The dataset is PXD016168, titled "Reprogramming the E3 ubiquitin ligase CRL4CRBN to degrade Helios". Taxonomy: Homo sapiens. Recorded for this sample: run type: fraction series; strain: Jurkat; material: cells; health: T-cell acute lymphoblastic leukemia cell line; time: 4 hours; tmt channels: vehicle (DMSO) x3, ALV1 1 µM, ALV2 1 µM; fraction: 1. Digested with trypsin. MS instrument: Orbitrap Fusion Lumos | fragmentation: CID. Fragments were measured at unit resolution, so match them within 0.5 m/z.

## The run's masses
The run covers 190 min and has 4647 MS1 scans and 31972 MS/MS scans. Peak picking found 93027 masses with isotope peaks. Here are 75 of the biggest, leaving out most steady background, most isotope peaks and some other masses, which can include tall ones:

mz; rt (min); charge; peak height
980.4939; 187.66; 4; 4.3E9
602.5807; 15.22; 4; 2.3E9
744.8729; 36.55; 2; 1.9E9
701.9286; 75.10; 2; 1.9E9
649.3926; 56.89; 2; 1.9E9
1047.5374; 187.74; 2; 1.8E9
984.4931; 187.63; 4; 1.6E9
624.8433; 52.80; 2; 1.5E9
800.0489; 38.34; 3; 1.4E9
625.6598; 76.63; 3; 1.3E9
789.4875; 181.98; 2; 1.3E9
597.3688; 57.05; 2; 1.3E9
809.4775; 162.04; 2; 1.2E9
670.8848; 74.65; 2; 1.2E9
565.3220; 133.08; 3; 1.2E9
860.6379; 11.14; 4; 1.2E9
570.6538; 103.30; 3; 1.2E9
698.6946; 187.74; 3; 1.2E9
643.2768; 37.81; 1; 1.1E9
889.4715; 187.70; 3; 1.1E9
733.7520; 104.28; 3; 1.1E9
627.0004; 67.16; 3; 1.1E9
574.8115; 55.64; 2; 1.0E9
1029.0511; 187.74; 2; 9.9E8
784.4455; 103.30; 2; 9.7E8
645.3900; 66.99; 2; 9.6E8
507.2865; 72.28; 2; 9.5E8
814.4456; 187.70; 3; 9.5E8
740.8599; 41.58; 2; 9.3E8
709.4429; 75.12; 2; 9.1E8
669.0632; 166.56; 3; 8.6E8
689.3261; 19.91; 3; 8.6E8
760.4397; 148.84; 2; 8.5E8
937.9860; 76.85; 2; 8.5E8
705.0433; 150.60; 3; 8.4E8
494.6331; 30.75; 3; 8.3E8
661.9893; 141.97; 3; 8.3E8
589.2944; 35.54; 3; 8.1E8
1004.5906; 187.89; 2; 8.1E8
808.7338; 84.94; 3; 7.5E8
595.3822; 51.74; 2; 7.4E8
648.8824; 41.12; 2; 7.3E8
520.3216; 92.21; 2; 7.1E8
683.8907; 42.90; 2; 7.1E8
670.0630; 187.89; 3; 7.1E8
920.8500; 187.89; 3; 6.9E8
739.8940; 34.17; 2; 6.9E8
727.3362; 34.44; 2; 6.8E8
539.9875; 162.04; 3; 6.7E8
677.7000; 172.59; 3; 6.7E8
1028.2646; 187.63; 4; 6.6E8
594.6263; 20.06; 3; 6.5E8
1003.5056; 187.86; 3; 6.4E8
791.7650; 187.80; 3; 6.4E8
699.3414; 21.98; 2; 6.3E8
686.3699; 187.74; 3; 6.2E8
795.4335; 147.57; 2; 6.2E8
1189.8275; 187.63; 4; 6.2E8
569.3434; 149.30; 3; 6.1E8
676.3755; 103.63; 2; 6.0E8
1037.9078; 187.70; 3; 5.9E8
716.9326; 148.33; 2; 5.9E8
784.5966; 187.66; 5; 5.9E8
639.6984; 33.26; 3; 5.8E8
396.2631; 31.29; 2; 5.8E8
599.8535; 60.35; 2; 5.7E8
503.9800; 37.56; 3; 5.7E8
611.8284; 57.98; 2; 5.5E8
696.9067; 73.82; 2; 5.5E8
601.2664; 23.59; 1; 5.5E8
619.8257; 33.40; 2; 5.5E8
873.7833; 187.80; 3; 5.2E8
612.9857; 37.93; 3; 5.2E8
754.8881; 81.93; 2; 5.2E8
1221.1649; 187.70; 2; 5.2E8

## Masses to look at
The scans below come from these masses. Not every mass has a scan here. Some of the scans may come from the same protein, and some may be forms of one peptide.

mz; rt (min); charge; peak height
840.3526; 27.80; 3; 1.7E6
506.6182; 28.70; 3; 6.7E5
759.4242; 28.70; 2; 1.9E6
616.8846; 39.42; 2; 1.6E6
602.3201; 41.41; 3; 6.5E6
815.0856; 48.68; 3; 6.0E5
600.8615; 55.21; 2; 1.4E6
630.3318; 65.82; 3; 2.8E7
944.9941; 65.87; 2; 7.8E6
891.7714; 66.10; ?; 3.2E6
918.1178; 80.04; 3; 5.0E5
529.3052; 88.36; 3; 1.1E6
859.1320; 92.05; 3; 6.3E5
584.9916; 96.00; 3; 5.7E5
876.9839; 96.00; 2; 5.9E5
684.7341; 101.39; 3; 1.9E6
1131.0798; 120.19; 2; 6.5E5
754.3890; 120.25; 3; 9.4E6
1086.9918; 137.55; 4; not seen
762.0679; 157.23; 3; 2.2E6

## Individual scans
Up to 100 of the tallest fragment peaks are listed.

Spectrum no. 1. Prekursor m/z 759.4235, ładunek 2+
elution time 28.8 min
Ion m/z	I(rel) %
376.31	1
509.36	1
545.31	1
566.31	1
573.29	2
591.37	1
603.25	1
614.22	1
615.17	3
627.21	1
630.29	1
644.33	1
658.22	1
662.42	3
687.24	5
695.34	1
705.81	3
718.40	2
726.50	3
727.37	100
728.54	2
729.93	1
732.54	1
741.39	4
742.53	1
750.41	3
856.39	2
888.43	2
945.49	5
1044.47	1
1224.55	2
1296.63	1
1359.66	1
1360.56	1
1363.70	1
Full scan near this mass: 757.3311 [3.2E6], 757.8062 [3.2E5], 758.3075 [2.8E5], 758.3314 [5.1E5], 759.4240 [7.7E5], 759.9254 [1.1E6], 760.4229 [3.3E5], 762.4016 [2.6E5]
Possible sequences:
1. (tmt)-PM(ox)VGPEAGGTK(tmt)	0.99
Protein: STE20-like serine/threonine-protein kinase (SLK, Q9H2G2)
Peak labels:
727.37 → b(5)
945.49 → y(8)
750.41 → parent-H2O^2+
662.42 → y(5)
888.43 → y(7)
728.54 → b(5) M+1
856.39 → b(6)
591.37 → y(4)

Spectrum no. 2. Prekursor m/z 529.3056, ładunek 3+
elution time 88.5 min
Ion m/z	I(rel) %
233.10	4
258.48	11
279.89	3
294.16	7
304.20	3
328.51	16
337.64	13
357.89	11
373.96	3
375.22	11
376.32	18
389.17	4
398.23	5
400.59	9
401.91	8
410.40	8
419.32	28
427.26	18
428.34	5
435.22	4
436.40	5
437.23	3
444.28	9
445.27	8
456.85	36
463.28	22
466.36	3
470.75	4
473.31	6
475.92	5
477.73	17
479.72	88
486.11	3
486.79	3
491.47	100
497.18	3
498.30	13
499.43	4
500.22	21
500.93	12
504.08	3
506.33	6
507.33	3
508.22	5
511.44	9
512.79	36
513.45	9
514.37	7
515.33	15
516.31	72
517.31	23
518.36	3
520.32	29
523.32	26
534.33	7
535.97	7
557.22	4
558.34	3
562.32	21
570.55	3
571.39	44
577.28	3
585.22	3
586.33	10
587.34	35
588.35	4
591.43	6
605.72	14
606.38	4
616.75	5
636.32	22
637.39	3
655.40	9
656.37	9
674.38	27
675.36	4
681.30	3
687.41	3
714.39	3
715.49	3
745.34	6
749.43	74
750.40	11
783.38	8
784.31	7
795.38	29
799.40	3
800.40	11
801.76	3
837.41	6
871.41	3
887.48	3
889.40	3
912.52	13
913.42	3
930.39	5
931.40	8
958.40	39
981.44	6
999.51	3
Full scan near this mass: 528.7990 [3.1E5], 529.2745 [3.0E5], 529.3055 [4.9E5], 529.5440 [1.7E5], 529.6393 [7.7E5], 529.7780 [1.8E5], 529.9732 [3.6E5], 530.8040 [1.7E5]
Possible sequences:
1. (tmt)-K(tmt)SYEEDK(tmt)	0.85
Protein: Helicase ARIP4 (RAD54L2, Q9Y4B4)
Peak labels:
491.47 → y(2)
749.43 → y(4)
456.85 → y(5)^2+
587.34 → b(1)
419.32 → b(3)^2+
674.38 → b(2)
500.22 → y(6)^2+
376.32 → y(1)
605.72 → b(6)^2+
912.52 → y(5)
375.22 → y(4)^2+
750.40 → y(4) M+1
837.41 → b(3)
675.36 → b(2) M+1
588.35 → b(1) M+1
913.42 → y(5) M+1
999.51 → y(6)

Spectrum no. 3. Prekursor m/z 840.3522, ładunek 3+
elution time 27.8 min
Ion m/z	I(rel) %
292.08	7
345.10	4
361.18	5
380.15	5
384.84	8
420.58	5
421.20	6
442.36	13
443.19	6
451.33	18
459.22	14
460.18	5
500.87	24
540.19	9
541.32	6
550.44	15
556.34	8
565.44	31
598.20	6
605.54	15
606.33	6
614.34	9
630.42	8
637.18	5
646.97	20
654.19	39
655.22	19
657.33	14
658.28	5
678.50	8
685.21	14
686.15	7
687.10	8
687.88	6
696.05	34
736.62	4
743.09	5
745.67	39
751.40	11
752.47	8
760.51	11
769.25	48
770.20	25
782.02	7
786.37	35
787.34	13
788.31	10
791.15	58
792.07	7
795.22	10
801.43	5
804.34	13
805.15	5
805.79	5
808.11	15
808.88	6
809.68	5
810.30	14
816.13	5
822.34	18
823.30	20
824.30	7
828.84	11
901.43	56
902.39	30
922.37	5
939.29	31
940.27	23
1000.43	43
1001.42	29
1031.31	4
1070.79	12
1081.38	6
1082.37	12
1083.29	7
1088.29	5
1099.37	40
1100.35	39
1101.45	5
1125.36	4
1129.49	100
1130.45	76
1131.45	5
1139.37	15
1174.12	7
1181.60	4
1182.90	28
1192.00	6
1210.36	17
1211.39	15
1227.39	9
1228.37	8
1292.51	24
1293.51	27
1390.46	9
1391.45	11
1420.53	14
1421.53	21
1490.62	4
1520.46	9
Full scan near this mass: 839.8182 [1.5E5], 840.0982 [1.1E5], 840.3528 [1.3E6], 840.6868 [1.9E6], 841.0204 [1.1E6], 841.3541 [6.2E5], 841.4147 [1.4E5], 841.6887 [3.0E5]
Possible sequences:
1. (tmt)-DNPTEDVEYQC(cam)VADNC(cam)HSH	0.99
Protein: Platelet endothelial cell adhesion molecule (PECAM1, P16284)
Peak labels:
1129.49 → b(8)
1130.45 → b(8) M+1
791.15 → b(11)^2+
901.43 → b(6)
769.25 → y(6)
1000.43 → b(7)
1099.37 → y(9)
654.19 → y(5)
786.37 → b(5)
696.05 → y(11)^2+
565.44 → b(8)^2+
939.29 → y(8)
902.39 → b(6) M+1
1001.42 → b(7) M+1
1182.90 → b(18)^2+
770.20 → y(6) M+1
1292.51 → b(9)
940.27 → y(8) M+1
646.97 → b(9)^2+
823.30 → y(7)-NH3
655.22 → y(5) M+1
822.34 → y(7)-H2O
451.33 → b(6)^2+
1210.36 → y(10)-NH3
550.44 → y(9)^2+
1211.39 → y(10)-NH3 M+1
1139.37 → b(17)^2+
1420.53 → b(10)
459.22 → b(2)
657.33 → b(4)
810.30 → y(13)^2+
787.34 → b(5) M+1
1070.79 → b(16)^2+
1082.37 → y(9)-NH3
751.40 → y(12)-H2O^2+
760.51 → y(12)^2+
614.34 → y(10)^2+
540.19 → y(4)
1390.46 → y(11)
1227.39 → y(10)
556.34 → b(3)
1228.37 → y(10) M+1
1083.29 → y(9)-NH3 M+1
824.30 → y(7)-NH3 M+1
1081.38 → y(9)-H2O
637.18 → y(5)-NH3
922.37 → y(8)-NH3
380.15 → y(3)
420.58 → y(7)^2+
460.18 → b(2) M+1
658.28 → b(4) M+1
345.10 → b(1)

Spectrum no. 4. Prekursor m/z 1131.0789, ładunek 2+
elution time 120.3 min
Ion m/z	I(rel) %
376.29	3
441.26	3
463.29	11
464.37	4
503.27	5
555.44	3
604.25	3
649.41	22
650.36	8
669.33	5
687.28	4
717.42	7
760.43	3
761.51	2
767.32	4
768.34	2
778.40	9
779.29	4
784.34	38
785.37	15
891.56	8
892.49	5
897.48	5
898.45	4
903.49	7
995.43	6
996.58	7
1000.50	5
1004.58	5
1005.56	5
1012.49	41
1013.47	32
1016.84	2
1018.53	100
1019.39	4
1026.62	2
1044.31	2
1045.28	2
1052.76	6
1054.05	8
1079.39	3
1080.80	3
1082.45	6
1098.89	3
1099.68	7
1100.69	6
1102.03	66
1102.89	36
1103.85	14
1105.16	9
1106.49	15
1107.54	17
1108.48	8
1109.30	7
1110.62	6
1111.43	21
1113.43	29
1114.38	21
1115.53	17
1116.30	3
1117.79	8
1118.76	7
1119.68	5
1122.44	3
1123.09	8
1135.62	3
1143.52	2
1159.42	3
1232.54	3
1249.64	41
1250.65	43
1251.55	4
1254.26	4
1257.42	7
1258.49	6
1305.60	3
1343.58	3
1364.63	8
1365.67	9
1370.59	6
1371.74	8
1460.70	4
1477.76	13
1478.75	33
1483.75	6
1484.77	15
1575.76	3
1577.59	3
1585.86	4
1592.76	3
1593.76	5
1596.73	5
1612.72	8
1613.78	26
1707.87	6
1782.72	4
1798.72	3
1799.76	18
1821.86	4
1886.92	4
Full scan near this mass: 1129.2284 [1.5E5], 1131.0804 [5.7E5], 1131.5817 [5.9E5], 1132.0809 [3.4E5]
Possible sequences:
1. (tmt)-PNNNDIDMNLLEGESK(tmt)	0.99
Protein: Plastin-1 (PLS1, Q14651)
Peak labels:
1249.64 → y(9)
1012.49 → b(7)
784.34 → b(5)
1013.47 → b(7) M+1
649.41 → y(4)
785.37 → b(5) M+1
1477.76 → y(11)
463.29 → y(2)
778.40 → y(5)
650.36 → y(4) M+1
891.56 → y(6)
1612.72 → b(12)
1364.63 → y(10)
1257.42 → b(9)
995.43 → b(7)-NH3
1483.75 → b(11)
1258.49 → b(9) M+1
1370.59 → b(10)
892.49 → y(6) M+1
669.33 → b(4)
1004.58 → y(7)
897.48 → b(6)
1460.70 → y(11)-NH3
767.32 → b(5)-NH3
779.29 → y(5) M+1
464.37 → y(2) M+1
376.29 → y(1)
555.44 → b(3)
441.26 → b(2)
1232.54 → y(9)-NH3
1798.72 → b(14)
1575.76 → y(12)-NH3
1592.76 → y(12)
760.43 → y(5)-H2O
1143.52 → b(8)
768.34 → b(5)-NH3 M+1

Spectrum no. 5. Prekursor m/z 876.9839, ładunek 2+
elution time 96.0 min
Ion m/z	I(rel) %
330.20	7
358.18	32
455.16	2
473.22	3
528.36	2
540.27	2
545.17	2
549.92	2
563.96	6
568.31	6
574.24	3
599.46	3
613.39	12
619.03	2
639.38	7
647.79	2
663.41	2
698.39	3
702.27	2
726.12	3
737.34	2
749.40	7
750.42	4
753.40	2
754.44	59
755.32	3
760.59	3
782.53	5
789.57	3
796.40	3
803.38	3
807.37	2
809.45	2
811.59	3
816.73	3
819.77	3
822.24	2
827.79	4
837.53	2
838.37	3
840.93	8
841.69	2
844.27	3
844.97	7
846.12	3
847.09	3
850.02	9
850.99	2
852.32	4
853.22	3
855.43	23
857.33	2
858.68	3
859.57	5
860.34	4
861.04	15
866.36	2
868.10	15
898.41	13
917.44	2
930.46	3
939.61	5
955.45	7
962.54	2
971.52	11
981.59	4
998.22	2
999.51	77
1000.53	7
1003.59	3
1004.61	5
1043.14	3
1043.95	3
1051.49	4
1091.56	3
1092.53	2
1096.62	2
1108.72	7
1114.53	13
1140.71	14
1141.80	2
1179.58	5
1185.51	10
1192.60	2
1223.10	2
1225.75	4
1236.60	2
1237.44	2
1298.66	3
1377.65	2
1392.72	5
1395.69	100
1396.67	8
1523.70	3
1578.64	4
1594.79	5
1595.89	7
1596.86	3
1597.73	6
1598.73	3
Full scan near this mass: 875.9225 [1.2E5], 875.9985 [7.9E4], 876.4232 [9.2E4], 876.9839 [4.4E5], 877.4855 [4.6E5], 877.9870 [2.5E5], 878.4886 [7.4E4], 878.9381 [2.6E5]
Possible sequences:
1. (tmt)-QPLADTPVQGGVWR	0.99
Protein: Diphthine methyltransferase (DPH7, Q9BTV6)
Peak labels:
1395.69 → y(13)
999.51 → y(9)
754.44 → b(5)
358.18 → b(1)
855.43 → b(6)
868.10 → parent-H2O^2+
898.41 → y(8)
1114.53 → y(10)
1185.51 → y(11)
1396.67 → y(13) M+1
330.20 → a(1)
639.38 → b(4)
1000.53 → y(9) M+1
568.31 → b(3)
1179.58 → b(9)
1392.72 → b(12)
1051.49 → b(8)
838.37 → b(6)-NH3
755.32 → b(5) M+1
1298.66 → y(12)
574.24 → y(5)
1377.65 → y(13)-H2O
455.16 → b(2)
702.27 → y(6)
1236.60 → b(10)
1237.44 → b(10) M+1
737.34 → b(5)-NH3

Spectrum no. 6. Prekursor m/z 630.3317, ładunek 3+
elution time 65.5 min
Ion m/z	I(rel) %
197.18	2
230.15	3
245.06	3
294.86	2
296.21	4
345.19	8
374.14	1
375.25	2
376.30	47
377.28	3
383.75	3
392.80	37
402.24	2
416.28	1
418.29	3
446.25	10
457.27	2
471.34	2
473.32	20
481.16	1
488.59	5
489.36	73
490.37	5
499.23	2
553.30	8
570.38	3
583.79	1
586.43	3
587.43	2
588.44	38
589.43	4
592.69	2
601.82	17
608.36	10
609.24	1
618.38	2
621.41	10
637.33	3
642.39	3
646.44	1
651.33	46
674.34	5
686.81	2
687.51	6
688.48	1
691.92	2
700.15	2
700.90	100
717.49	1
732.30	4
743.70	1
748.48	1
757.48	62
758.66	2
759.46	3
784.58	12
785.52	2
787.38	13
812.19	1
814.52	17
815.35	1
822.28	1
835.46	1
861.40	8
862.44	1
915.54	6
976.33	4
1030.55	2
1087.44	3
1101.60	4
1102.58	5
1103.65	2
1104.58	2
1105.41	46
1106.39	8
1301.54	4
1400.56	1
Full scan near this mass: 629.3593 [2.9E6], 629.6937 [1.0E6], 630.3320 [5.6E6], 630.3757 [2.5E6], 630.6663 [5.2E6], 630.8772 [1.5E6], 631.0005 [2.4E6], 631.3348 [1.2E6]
Possible sequences:
1. (tmt)-EDEEEDEPVVIK(tmt)	0.99
Protein: Targeting protein for Xklp2 (TPX2, Q9ULW0)
Peak labels:
700.90 → b(10)^2+
489.36 → y(2)
757.48 → b(11)^2+
376.30 → y(1)
1105.41 → b(7)
651.33 → b(9)^2+
588.44 → y(3)
392.80 → y(5)^2+
601.82 → b(8)^2+
784.58 → y(5)
446.25 → a(2)
1106.39 → b(7) M+1
553.30 → b(7)^2+
861.40 → b(5)
687.51 → y(4)
490.37 → y(2) M+1
589.43 → y(3) M+1
732.30 → b(4)
976.33 → b(6)
1301.54 → b(9)
1087.44 → b(7)-H2O
642.39 → b(9)-H2O^2+
377.28 → y(1) M+1
691.92 → b(10)-H2O^2+
785.52 → y(5) M+1
862.44 → b(5) M+1
688.48 → y(4) M+1

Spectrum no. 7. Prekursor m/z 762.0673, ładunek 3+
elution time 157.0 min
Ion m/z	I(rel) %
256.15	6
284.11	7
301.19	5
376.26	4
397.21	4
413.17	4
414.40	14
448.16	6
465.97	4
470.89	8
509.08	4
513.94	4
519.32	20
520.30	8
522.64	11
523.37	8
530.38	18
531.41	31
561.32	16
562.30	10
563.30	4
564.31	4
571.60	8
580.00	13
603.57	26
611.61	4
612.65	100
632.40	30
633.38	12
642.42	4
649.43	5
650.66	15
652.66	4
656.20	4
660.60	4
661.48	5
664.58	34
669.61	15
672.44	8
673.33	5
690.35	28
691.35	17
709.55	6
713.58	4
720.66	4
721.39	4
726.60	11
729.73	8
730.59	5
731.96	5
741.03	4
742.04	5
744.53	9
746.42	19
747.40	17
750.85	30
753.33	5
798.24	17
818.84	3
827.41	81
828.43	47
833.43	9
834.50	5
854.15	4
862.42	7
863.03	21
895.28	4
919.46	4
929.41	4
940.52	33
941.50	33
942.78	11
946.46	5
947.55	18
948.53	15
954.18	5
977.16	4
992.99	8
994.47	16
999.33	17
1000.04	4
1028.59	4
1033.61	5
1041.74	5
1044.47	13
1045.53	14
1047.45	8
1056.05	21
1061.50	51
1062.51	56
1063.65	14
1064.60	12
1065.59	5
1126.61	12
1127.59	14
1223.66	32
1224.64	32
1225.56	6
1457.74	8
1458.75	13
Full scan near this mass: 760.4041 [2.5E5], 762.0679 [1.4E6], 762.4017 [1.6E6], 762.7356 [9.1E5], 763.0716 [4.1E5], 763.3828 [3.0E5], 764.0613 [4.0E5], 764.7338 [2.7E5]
Possible sequences:
1. (tmt)-AFAINSNNPWLHEC(cam)LIR	0.99
Protein: N-alpha-acetyltransferase 16, NatA auxiliary subunit (NAA16, Q6N069)
Peak labels:
612.65 → y(9)^2+
827.41 → y(6)
1061.50 → b(8)
828.43 → y(6) M+1
940.52 → y(7)
1223.66 → y(9)
531.41 → b(8)^2+
632.40 → b(4)
690.35 → y(5)
603.57 → y(9)-H2O^2+
519.32 → b(3)
746.42 → b(5)
947.55 → b(7)
999.33 → b(15)^2+
798.24 → b(12)^2+
561.32 → y(4)
669.61 → y(10)^2+
414.40 → y(6)^2+
580.00 → b(9)^2+
1126.61 → y(8)
633.38 → b(4) M+1
726.60 → y(11)^2+
942.78 → b(14)^2+
833.43 → b(6)
729.73 → b(11)^2+
520.30 → b(3) M+1
1457.74 → b(11)
470.89 → y(7)^2+
672.44 → y(5)-H2O
862.42 → b(13)^2+
448.16 → b(2)
834.50 → b(6) M+1
301.19 → b(1)

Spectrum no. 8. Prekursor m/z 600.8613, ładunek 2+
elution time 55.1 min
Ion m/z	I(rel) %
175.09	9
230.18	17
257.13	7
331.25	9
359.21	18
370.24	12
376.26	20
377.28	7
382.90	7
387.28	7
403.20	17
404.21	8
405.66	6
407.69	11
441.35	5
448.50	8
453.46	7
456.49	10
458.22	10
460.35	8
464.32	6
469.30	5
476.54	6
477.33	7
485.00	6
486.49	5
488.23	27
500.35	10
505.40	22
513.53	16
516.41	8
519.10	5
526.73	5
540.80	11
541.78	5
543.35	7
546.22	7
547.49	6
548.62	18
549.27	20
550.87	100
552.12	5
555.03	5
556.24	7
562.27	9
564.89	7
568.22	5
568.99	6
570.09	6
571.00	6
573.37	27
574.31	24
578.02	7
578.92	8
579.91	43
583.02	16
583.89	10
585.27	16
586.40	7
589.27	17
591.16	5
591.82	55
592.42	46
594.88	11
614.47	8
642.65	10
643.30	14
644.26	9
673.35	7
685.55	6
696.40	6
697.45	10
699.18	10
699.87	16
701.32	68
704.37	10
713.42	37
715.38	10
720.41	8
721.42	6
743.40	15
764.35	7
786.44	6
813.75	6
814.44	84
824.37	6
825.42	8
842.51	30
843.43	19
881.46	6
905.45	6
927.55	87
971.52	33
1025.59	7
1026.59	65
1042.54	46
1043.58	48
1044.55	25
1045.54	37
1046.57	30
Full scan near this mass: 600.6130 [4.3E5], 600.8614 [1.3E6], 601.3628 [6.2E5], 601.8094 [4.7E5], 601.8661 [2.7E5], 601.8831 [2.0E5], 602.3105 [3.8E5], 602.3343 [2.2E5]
Possible sequences:
1. (tmt)-EENVILVR	0.98
Protein: Helicase ARIP4 (RAD54L2, Q9Y4B4)
Peak labels:
927.55 → b(6)
814.44 → b(5)
701.32 → b(4)
1026.59 → b(7)
591.82 → parent-H2O^2+
713.42 → y(6)
842.51 → y(7)
488.23 → b(2)
843.43 → y(7) M+1
359.21 → b(1)
585.27 → b(3)-NH3
370.24 → y(3)-NH3
500.35 → y(4)
331.25 → a(1)
175.09 → y(1)
825.42 → y(7)-NH3
460.35 → a(2)
387.28 → y(3)
257.13 → y(2)-NH3
673.35 → a(4)
586.40 → b(3)-NH3 M+1
696.40 → y(6)-NH3
786.44 → a(5)

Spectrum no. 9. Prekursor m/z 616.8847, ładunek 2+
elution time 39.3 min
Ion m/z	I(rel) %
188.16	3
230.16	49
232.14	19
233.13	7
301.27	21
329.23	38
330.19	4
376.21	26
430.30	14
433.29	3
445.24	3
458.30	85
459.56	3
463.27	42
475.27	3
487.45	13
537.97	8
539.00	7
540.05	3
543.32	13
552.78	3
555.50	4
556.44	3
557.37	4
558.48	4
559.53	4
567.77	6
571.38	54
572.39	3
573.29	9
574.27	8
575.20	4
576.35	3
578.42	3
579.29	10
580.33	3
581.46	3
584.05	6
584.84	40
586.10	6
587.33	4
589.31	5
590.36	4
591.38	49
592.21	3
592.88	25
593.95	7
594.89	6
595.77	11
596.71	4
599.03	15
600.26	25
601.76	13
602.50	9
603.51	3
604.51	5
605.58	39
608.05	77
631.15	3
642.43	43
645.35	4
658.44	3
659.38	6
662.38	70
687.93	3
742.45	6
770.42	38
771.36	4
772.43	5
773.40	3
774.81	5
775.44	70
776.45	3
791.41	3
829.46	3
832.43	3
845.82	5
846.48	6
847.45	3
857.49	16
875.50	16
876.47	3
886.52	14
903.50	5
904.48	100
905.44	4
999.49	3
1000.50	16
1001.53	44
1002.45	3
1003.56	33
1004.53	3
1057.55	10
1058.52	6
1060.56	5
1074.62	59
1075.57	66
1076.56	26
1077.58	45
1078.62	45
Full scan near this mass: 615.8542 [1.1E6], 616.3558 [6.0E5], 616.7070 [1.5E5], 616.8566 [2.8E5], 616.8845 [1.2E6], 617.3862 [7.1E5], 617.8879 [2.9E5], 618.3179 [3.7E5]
Possible sequences:
1. (tmt)-VELAQSK(tmt)	0.99
Protein: Zinc finger protein 638 (ZNF638, Q14966)
Peak labels:
904.48 → y(6)
458.30 → b(2)
608.05 → parent-H2O^2+
662.38 → y(4)
775.44 → y(5)
571.38 → b(3)
591.38 → y(3)
642.43 → b(4)
463.27 → y(2)
329.23 → b(1)
770.42 → b(5)
376.21 → y(1)
301.27 → a(1)
857.49 → b(6)
886.52 → y(6)-H2O
430.30 → a(2)
543.32 → a(3)
573.29 → y(3)-H2O
742.45 → a(5)
905.44 → y(6) M+1
771.36 → b(5) M+1
645.35 → y(4)-NH3
572.39 → b(3) M+1
829.46 → a(6)
592.21 → y(3) M+1
445.24 → y(2)-H2O
776.45 → y(5) M+1

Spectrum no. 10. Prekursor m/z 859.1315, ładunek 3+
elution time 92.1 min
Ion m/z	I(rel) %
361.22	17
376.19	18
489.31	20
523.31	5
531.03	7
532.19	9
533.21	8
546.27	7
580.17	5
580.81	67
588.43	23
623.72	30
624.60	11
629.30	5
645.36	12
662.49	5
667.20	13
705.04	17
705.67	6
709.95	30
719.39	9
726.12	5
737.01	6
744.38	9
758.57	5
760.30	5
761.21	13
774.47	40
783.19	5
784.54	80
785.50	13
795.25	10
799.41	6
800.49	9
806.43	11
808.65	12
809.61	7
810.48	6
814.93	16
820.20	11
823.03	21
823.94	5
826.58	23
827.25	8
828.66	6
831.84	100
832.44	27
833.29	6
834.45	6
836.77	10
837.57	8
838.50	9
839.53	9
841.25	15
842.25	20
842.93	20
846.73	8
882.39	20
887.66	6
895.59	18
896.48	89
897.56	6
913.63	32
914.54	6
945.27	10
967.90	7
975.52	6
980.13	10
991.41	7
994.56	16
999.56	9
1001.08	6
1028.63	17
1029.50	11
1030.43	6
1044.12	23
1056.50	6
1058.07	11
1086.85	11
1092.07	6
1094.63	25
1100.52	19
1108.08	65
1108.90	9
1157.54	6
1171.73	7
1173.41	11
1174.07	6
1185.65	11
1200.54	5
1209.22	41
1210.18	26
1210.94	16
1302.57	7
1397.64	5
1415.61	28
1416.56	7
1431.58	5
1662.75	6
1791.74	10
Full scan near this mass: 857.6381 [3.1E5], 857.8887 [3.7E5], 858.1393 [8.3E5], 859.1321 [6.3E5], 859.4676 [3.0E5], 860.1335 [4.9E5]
Against scan 6, the neutral mass is about 686.40 Da heavier. Shared peaks include that scan's y(1), y(2), y(3) and y(5). Shifted by that mass, divided by the ion's charge: that scan's b(6) to 1662.75 (b(10) here), b(7) to 1791.74 (b(11) here), b(7)^2+ to 896.48 (b(11)^2+ here), b(8)^2+ to 945.27 (b(12)^2+ here), b(9)^2+ to 994.56 (b(13)^2+ here).
Possible sequences:
1. (tmt)-MPTK(tmt)EDEEEDEPVVIK(tmt)	0.99
Protein: Targeting protein for Xklp2 (TPX2, Q9ULW0)
Peak labels:
831.84 → b(10)^2+
896.48 → b(11)^2+
784.54 → y(5)
580.81 → b(6)^2+
1108.08 → y(15)^2+
774.47 → b(9)^2+
913.63 → y(6)
709.95 → b(8)^2+
1415.61 → y(10)
1044.12 → b(14)^2+
588.43 → y(3)
823.03 → b(10)-H2O^2+
489.31 → y(2)
1100.52 → b(15)^2+
376.19 → y(1)
895.59 → y(6)-H2O
361.22 → b(1)
1028.63 → y(7)
994.56 → b(13)^2+
785.50 → y(5) M+1
645.36 → b(7)^2+
1029.50 → y(7) M+1
1791.74 → b(11)
945.27 → b(12)^2+
1416.56 → y(10) M+1
914.54 → y(6) M+1
1157.54 → y(8)
1662.75 → b(10)
523.31 → b(5)^2+

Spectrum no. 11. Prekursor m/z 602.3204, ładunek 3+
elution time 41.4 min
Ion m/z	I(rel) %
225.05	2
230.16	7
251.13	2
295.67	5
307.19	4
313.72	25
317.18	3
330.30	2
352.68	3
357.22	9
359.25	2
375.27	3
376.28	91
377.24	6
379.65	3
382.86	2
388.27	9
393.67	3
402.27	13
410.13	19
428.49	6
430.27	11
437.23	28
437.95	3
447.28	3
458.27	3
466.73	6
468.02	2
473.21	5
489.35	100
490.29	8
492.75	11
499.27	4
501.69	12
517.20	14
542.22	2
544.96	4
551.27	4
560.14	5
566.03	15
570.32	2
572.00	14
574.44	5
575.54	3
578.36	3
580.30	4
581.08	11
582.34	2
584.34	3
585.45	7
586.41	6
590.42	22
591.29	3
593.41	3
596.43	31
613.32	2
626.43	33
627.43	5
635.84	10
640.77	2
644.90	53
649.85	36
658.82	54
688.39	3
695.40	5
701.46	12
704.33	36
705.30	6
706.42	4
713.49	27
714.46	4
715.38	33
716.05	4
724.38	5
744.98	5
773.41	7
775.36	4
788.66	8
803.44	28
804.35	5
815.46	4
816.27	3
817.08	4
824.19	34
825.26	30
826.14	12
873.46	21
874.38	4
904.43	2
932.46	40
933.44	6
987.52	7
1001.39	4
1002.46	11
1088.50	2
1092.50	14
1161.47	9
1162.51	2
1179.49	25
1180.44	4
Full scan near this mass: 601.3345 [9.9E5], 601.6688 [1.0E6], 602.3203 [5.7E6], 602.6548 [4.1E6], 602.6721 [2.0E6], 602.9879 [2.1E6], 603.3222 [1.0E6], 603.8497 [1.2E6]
Possible sequences:
1. (tmt)-SLC(cam)NVEC(cam)SHLK(tmt)	0.99
Protein: Zinc finger protein 638 (ZNF638, Q14966)
Peak labels:
489.35 → y(2)
376.28 → y(1)
658.82 → b(9)^2+
932.46 → b(6)
704.33 → b(4)
649.85 → b(9)-H2O^2+
626.43 → y(3)
715.38 → b(10)^2+
596.43 → parent-H2O^3+
803.44 → b(5)
437.23 → y(5)^2+
713.49 → y(4)
1179.49 → b(8)
313.72 → y(3)^2+
590.42 → b(8)^2+ or b(3)
873.46 → y(5)
1092.50 → b(7)
402.27 → a(2) or b(5)^2+
501.69 → y(6)^2+
492.75 → y(6)-H2O^2+
1002.46 → y(6)
430.27 → b(2)
357.22 → y(4)^2+
490.29 → y(2) M+1
705.30 → b(4) M+1
377.24 → y(1) M+1
466.73 → b(6)^2+
933.44 → b(6) M+1
804.35 → b(5) M+1
695.40 → y(4)-H2O
744.98 → y(10)^2+
627.43 → y(3) M+1
551.27 → y(7)^2+
874.38 → y(5) M+1
714.46 → y(4) M+1
1180.44 → b(8) M+1
688.39 → y(9)^2+
317.18 → b(1)
359.25 → y(1)-NH3

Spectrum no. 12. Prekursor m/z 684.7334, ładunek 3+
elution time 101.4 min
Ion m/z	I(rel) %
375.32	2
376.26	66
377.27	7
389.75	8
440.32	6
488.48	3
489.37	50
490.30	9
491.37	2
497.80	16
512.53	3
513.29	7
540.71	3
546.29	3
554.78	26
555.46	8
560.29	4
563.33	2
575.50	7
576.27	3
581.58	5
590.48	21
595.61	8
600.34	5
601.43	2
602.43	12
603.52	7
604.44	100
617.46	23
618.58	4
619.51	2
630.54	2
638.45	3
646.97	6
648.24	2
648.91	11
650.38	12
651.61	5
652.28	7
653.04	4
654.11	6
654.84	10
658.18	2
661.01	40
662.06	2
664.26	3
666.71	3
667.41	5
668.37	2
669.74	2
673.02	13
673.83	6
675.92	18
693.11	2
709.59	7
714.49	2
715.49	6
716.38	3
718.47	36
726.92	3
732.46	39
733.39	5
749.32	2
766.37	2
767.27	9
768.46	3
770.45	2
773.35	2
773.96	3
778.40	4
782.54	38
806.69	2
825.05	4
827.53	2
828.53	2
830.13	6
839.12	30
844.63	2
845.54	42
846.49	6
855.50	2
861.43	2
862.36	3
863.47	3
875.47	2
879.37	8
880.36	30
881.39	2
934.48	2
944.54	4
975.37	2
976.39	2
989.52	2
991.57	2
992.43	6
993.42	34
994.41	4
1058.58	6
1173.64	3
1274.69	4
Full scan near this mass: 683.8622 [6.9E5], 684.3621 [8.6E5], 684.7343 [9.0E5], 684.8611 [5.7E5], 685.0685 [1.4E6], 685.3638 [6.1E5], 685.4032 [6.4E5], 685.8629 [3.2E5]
Possible sequences:
1. (tmt)-AIVHQTDNVIDQLK(tmt)	0.99
Protein: Centrosomal protein of 290 kDa (CEP290, O15078)
Peak labels:
604.44 → b(9)^2+
376.26 → y(1)
489.37 → y(2)
845.54 → y(5)
661.01 → b(10)^2+
732.46 → y(4)
782.54 → b(12)^2+
718.47 → b(11)^2+
839.12 → b(13)^2+
554.78 → b(8)^2+
617.46 → y(3)
497.80 → b(7)^2+
650.38 → b(4)
490.30 → y(2) M+1
595.61 → b(9)-H2O^2+
377.27 → y(1) M+1
513.29 → b(3)
846.49 → y(5) M+1
1058.58 → y(7)
733.39 → y(4) M+1
944.54 → y(6)
618.58 → y(3) M+1
778.40 → b(5)
1274.69 → y(9)
1173.64 → y(8)
828.53 → y(5)-NH3
714.49 → y(4)-H2O
770.45 → y(11)^2+

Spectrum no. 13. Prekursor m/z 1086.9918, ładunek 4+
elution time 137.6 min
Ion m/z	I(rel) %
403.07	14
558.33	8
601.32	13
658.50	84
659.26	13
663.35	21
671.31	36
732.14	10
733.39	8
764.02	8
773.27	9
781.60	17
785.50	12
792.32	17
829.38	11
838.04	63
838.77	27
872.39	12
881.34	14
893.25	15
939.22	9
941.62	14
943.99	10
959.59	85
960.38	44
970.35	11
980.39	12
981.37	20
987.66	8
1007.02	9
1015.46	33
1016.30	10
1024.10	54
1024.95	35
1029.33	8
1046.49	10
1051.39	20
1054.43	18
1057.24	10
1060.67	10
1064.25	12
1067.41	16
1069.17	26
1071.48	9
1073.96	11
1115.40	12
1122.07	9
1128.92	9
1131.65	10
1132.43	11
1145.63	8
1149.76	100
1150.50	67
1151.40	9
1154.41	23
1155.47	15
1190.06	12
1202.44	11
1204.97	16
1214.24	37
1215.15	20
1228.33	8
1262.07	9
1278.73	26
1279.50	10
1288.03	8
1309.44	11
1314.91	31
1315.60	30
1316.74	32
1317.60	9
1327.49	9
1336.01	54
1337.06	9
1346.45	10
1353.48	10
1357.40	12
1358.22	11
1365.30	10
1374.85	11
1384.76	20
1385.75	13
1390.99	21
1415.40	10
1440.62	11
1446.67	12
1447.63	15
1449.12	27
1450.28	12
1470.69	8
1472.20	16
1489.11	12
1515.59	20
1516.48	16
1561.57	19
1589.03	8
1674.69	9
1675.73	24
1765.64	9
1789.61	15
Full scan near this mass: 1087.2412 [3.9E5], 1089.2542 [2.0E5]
Possible sequences:
1. (tmt)-EQAINSSENIMDINEEPGTTEGEEITESSSTEEMEVR with an M+1 precursor	0.98
Protein: STE20-like serine/threonine-protein kinase (SLK, Q9H2G2)
Peak labels:
1149.76 → y(21)^2+
959.59 → b(7)
658.50 → b(10)^2+
838.04 → b(13)^2+
1336.01 → y(24)^2+
1024.10 → b(16)^2+
1214.24 → y(22)^2+
671.31 → b(4)
1315.60 → b(10)
1278.73 → y(23)^2+
1154.41 → y(10)
663.35 → y(5)
1384.76 → y(12)
1515.59 → y(27)^2+
1561.57 → b(12)
792.32 → y(6)
1067.41 → y(9)
893.25 → y(7)
1155.47 → y(10) M+1
403.07 → y(3)
1385.75 → y(12) M+1
1446.67 → b(11)
872.39 → b(6)
785.50 → b(5)
980.39 → y(8)
1202.44 → b(9) or b(20)^2+
1071.48 → b(8)-NH3
1674.69 → b(13)
558.33 → b(3)

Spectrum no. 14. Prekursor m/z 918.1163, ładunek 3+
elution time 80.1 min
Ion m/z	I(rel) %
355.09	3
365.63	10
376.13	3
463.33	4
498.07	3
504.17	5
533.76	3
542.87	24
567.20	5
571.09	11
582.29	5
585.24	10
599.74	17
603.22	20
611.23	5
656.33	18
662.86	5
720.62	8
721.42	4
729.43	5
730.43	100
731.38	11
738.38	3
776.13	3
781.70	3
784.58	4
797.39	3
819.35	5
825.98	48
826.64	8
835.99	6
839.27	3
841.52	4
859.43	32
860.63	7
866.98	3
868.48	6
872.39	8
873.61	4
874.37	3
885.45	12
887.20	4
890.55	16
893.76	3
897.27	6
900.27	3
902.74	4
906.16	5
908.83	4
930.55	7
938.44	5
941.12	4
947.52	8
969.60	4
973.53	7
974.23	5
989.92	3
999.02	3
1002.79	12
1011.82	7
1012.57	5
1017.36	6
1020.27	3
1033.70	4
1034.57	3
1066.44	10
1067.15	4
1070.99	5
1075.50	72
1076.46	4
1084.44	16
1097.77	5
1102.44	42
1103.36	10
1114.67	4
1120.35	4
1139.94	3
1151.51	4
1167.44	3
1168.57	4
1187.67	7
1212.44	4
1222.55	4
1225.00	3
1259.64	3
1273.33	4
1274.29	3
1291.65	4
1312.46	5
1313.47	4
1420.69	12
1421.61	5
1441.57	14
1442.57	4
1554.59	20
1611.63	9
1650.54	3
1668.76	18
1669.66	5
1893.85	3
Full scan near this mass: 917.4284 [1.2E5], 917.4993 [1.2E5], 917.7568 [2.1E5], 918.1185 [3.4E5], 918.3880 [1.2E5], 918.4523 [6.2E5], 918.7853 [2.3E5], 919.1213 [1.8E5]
Possible sequences:
1. VETGSEPGDTEPLELGGPGAEPEQK(tmt)	0.99
Protein: Hypoxia up-regulated protein 1 (HYOU1, Q9Y4L1)
Peak labels:
730.43 → y(4)
1075.50 → y(19)^2+
825.98 → y(14)^2+
1102.44 → b(11)
859.43 → y(5)
542.87 → y(8)^2+
1554.59 → b(15)
603.22 → b(6)
1668.76 → b(17)
656.33 → y(11)^2+
599.74 → y(10)^2+
1084.44 → b(11)-H2O or y(8)
890.55 → y(15)^2+
1441.57 → b(14)
1002.79 → b(21)-H2O^2+
731.38 → y(4) M+1
365.63 → y(4)^2+
585.24 → b(6)-H2O
1103.36 → b(11) M+1
1066.44 → y(8)-H2O or y(19)-H2O^2+
1611.63 → b(16)
872.39 → b(9)
947.52 → b(20)^2+
930.55 → y(6)
1669.66 → b(17) M+1
938.44 → b(20)-H2O^2+
1312.46 → b(13)
841.52 → y(5)-H2O
1313.47 → b(13) M+1
1442.57 → b(14) M+1
941.12 → y(16)^2+
1893.85 → b(20)
1139.94 → y(20)^2+

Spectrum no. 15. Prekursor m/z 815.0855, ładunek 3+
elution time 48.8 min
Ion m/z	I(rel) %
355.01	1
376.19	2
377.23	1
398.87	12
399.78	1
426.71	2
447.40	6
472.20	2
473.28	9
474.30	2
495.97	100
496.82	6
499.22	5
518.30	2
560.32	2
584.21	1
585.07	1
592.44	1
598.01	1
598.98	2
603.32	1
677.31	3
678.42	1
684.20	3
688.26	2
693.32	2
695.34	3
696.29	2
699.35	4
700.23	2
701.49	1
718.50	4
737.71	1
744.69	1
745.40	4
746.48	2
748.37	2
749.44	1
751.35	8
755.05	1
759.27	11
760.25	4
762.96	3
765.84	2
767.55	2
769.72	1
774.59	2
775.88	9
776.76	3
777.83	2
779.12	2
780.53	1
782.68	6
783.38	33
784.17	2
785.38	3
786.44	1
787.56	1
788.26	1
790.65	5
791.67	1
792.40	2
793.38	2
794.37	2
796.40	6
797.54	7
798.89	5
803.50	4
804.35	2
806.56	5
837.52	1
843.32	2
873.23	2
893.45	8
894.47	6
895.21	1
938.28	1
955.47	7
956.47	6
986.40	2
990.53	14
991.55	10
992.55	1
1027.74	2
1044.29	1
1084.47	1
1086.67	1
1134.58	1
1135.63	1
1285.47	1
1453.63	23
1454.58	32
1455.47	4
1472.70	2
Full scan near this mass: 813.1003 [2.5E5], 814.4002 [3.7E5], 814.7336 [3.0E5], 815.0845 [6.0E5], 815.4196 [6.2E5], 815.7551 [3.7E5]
Possible sequences:
1. (tmt)-EEAEAPVED(-h2o)GSQPPPPEPK(tmt)	0.60
2. (tmt)-EEAEAPVEDGS(-h2o)QPPPPEPK(tmt)	0.20
3. (tmt)-EEAEAPVE(-h2o)DGSQPPPPEPK(tmt)	0.05
These differ only in where the modification sits.
Protein: Hypoxia up-regulated protein 1 (HYOU1, Q9Y4L1)
Peak labels for the leading candidate:
495.97 → y(7)^2+
1453.63 → b(12)
990.53 → y(7)
398.87 → y(5)^2+
759.27 → b(5)
991.55 → y(7) M+1
775.88 → b(13)^2+
473.28 → y(2)
893.45 → y(6)
955.47 → b(7)
447.40 → y(6)^2+
796.40 → y(5)
894.47 → y(6) M+1
760.25 → b(5) M+1
699.35 → y(4)
785.38 → y(13)-H2O^2+
474.30 → y(2) M+1
376.19 → y(1)
794.37 → y(13)^2+
700.23 → y(4) M+1

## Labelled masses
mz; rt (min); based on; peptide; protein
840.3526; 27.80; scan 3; (tmt)-DNPTEDVEYQC(cam)VADNC(cam)HSH; PECAM1
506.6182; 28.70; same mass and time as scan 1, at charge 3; (tmt)-PM(ox)VGPEAGGTK(tmt); SLK
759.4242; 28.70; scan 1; (tmt)-PM(ox)VGPEAGGTK(tmt); SLK
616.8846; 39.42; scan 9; (tmt)-VELAQSK(tmt); ZNF638
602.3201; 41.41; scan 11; (tmt)-SLC(cam)NVEC(cam)SHLK(tmt); ZNF638
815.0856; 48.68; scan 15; (tmt)-EEAEAPVED(-h2o)GSQPPPPEPK(tmt) (site uncertain); HYOU1
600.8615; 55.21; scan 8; (tmt)-EENVILVR; RAD54L2
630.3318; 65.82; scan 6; (tmt)-EDEEEDEPVVIK(tmt); TPX2
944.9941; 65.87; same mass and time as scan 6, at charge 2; (tmt)-EDEEEDEPVVIK(tmt); TPX2
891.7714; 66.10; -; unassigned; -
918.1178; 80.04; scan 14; VETGSEPGDTEPLELGGPGAEPEQK(tmt); HYOU1
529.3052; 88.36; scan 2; (tmt)-K(tmt)SYEEDK(tmt); RAD54L2
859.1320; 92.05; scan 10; (tmt)-MPTK(tmt)EDEEEDEPVVIK(tmt); TPX2
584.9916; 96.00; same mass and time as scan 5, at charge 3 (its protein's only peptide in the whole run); (tmt)-QPLADTPVQGGVWR; DPH7 (rests on one peptide)
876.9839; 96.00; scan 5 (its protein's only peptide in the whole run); (tmt)-QPLADTPVQGGVWR; DPH7 (rests on one peptide)
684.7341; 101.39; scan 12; (tmt)-AIVHQTDNVIDQLK(tmt); CEP290
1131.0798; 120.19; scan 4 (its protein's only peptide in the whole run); (tmt)-PNNNDIDMNLLEGESK(tmt); PLS1 (rests on one peptide)
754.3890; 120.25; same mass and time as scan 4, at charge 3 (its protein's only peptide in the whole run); (tmt)-PNNNDIDMNLLEGESK(tmt); PLS1 (rests on one peptide)
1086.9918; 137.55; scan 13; (tmt)-EQAINSSENIMDINEEPGTTEGEEITESSSTEEMEVR with an M+1 precursor; SLK
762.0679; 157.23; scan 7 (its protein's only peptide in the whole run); (tmt)-AFAINSNNPWLHEC(cam)LIR; NAA16 (rests on one peptide)

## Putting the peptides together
- Scans 1 and 13: 2 peptides of STE20-like serine/threonine-protein kinase (SLK, Q9H2G2). These scans cover residues 588-598 and 618-654 of its 1235 residues.
- Scans 2 and 8: 2 peptides of Helicase ARIP4 (RAD54L2, Q9Y4B4). These scans cover residues 575-582 and 970-976 of its 1467 residues.
- Scans 6 and 10: 2 peptides of Targeting protein for Xklp2 (TPX2, Q9ULW0). These scans cover residues 497-512 of its 747 residues.
- Scans 9 and 11: 2 peptides of Zinc finger protein 638 (ZNF638, Q14966). These scans cover residues 429-439 and 1792-1798 of its 1978 residues.
- Scans 14 and 15: 2 peptides of Hypoxia up-regulated protein 1 (HYOU1, Q9Y4L1). These scans cover residues 624-642 and 960-984 of its 999 residues.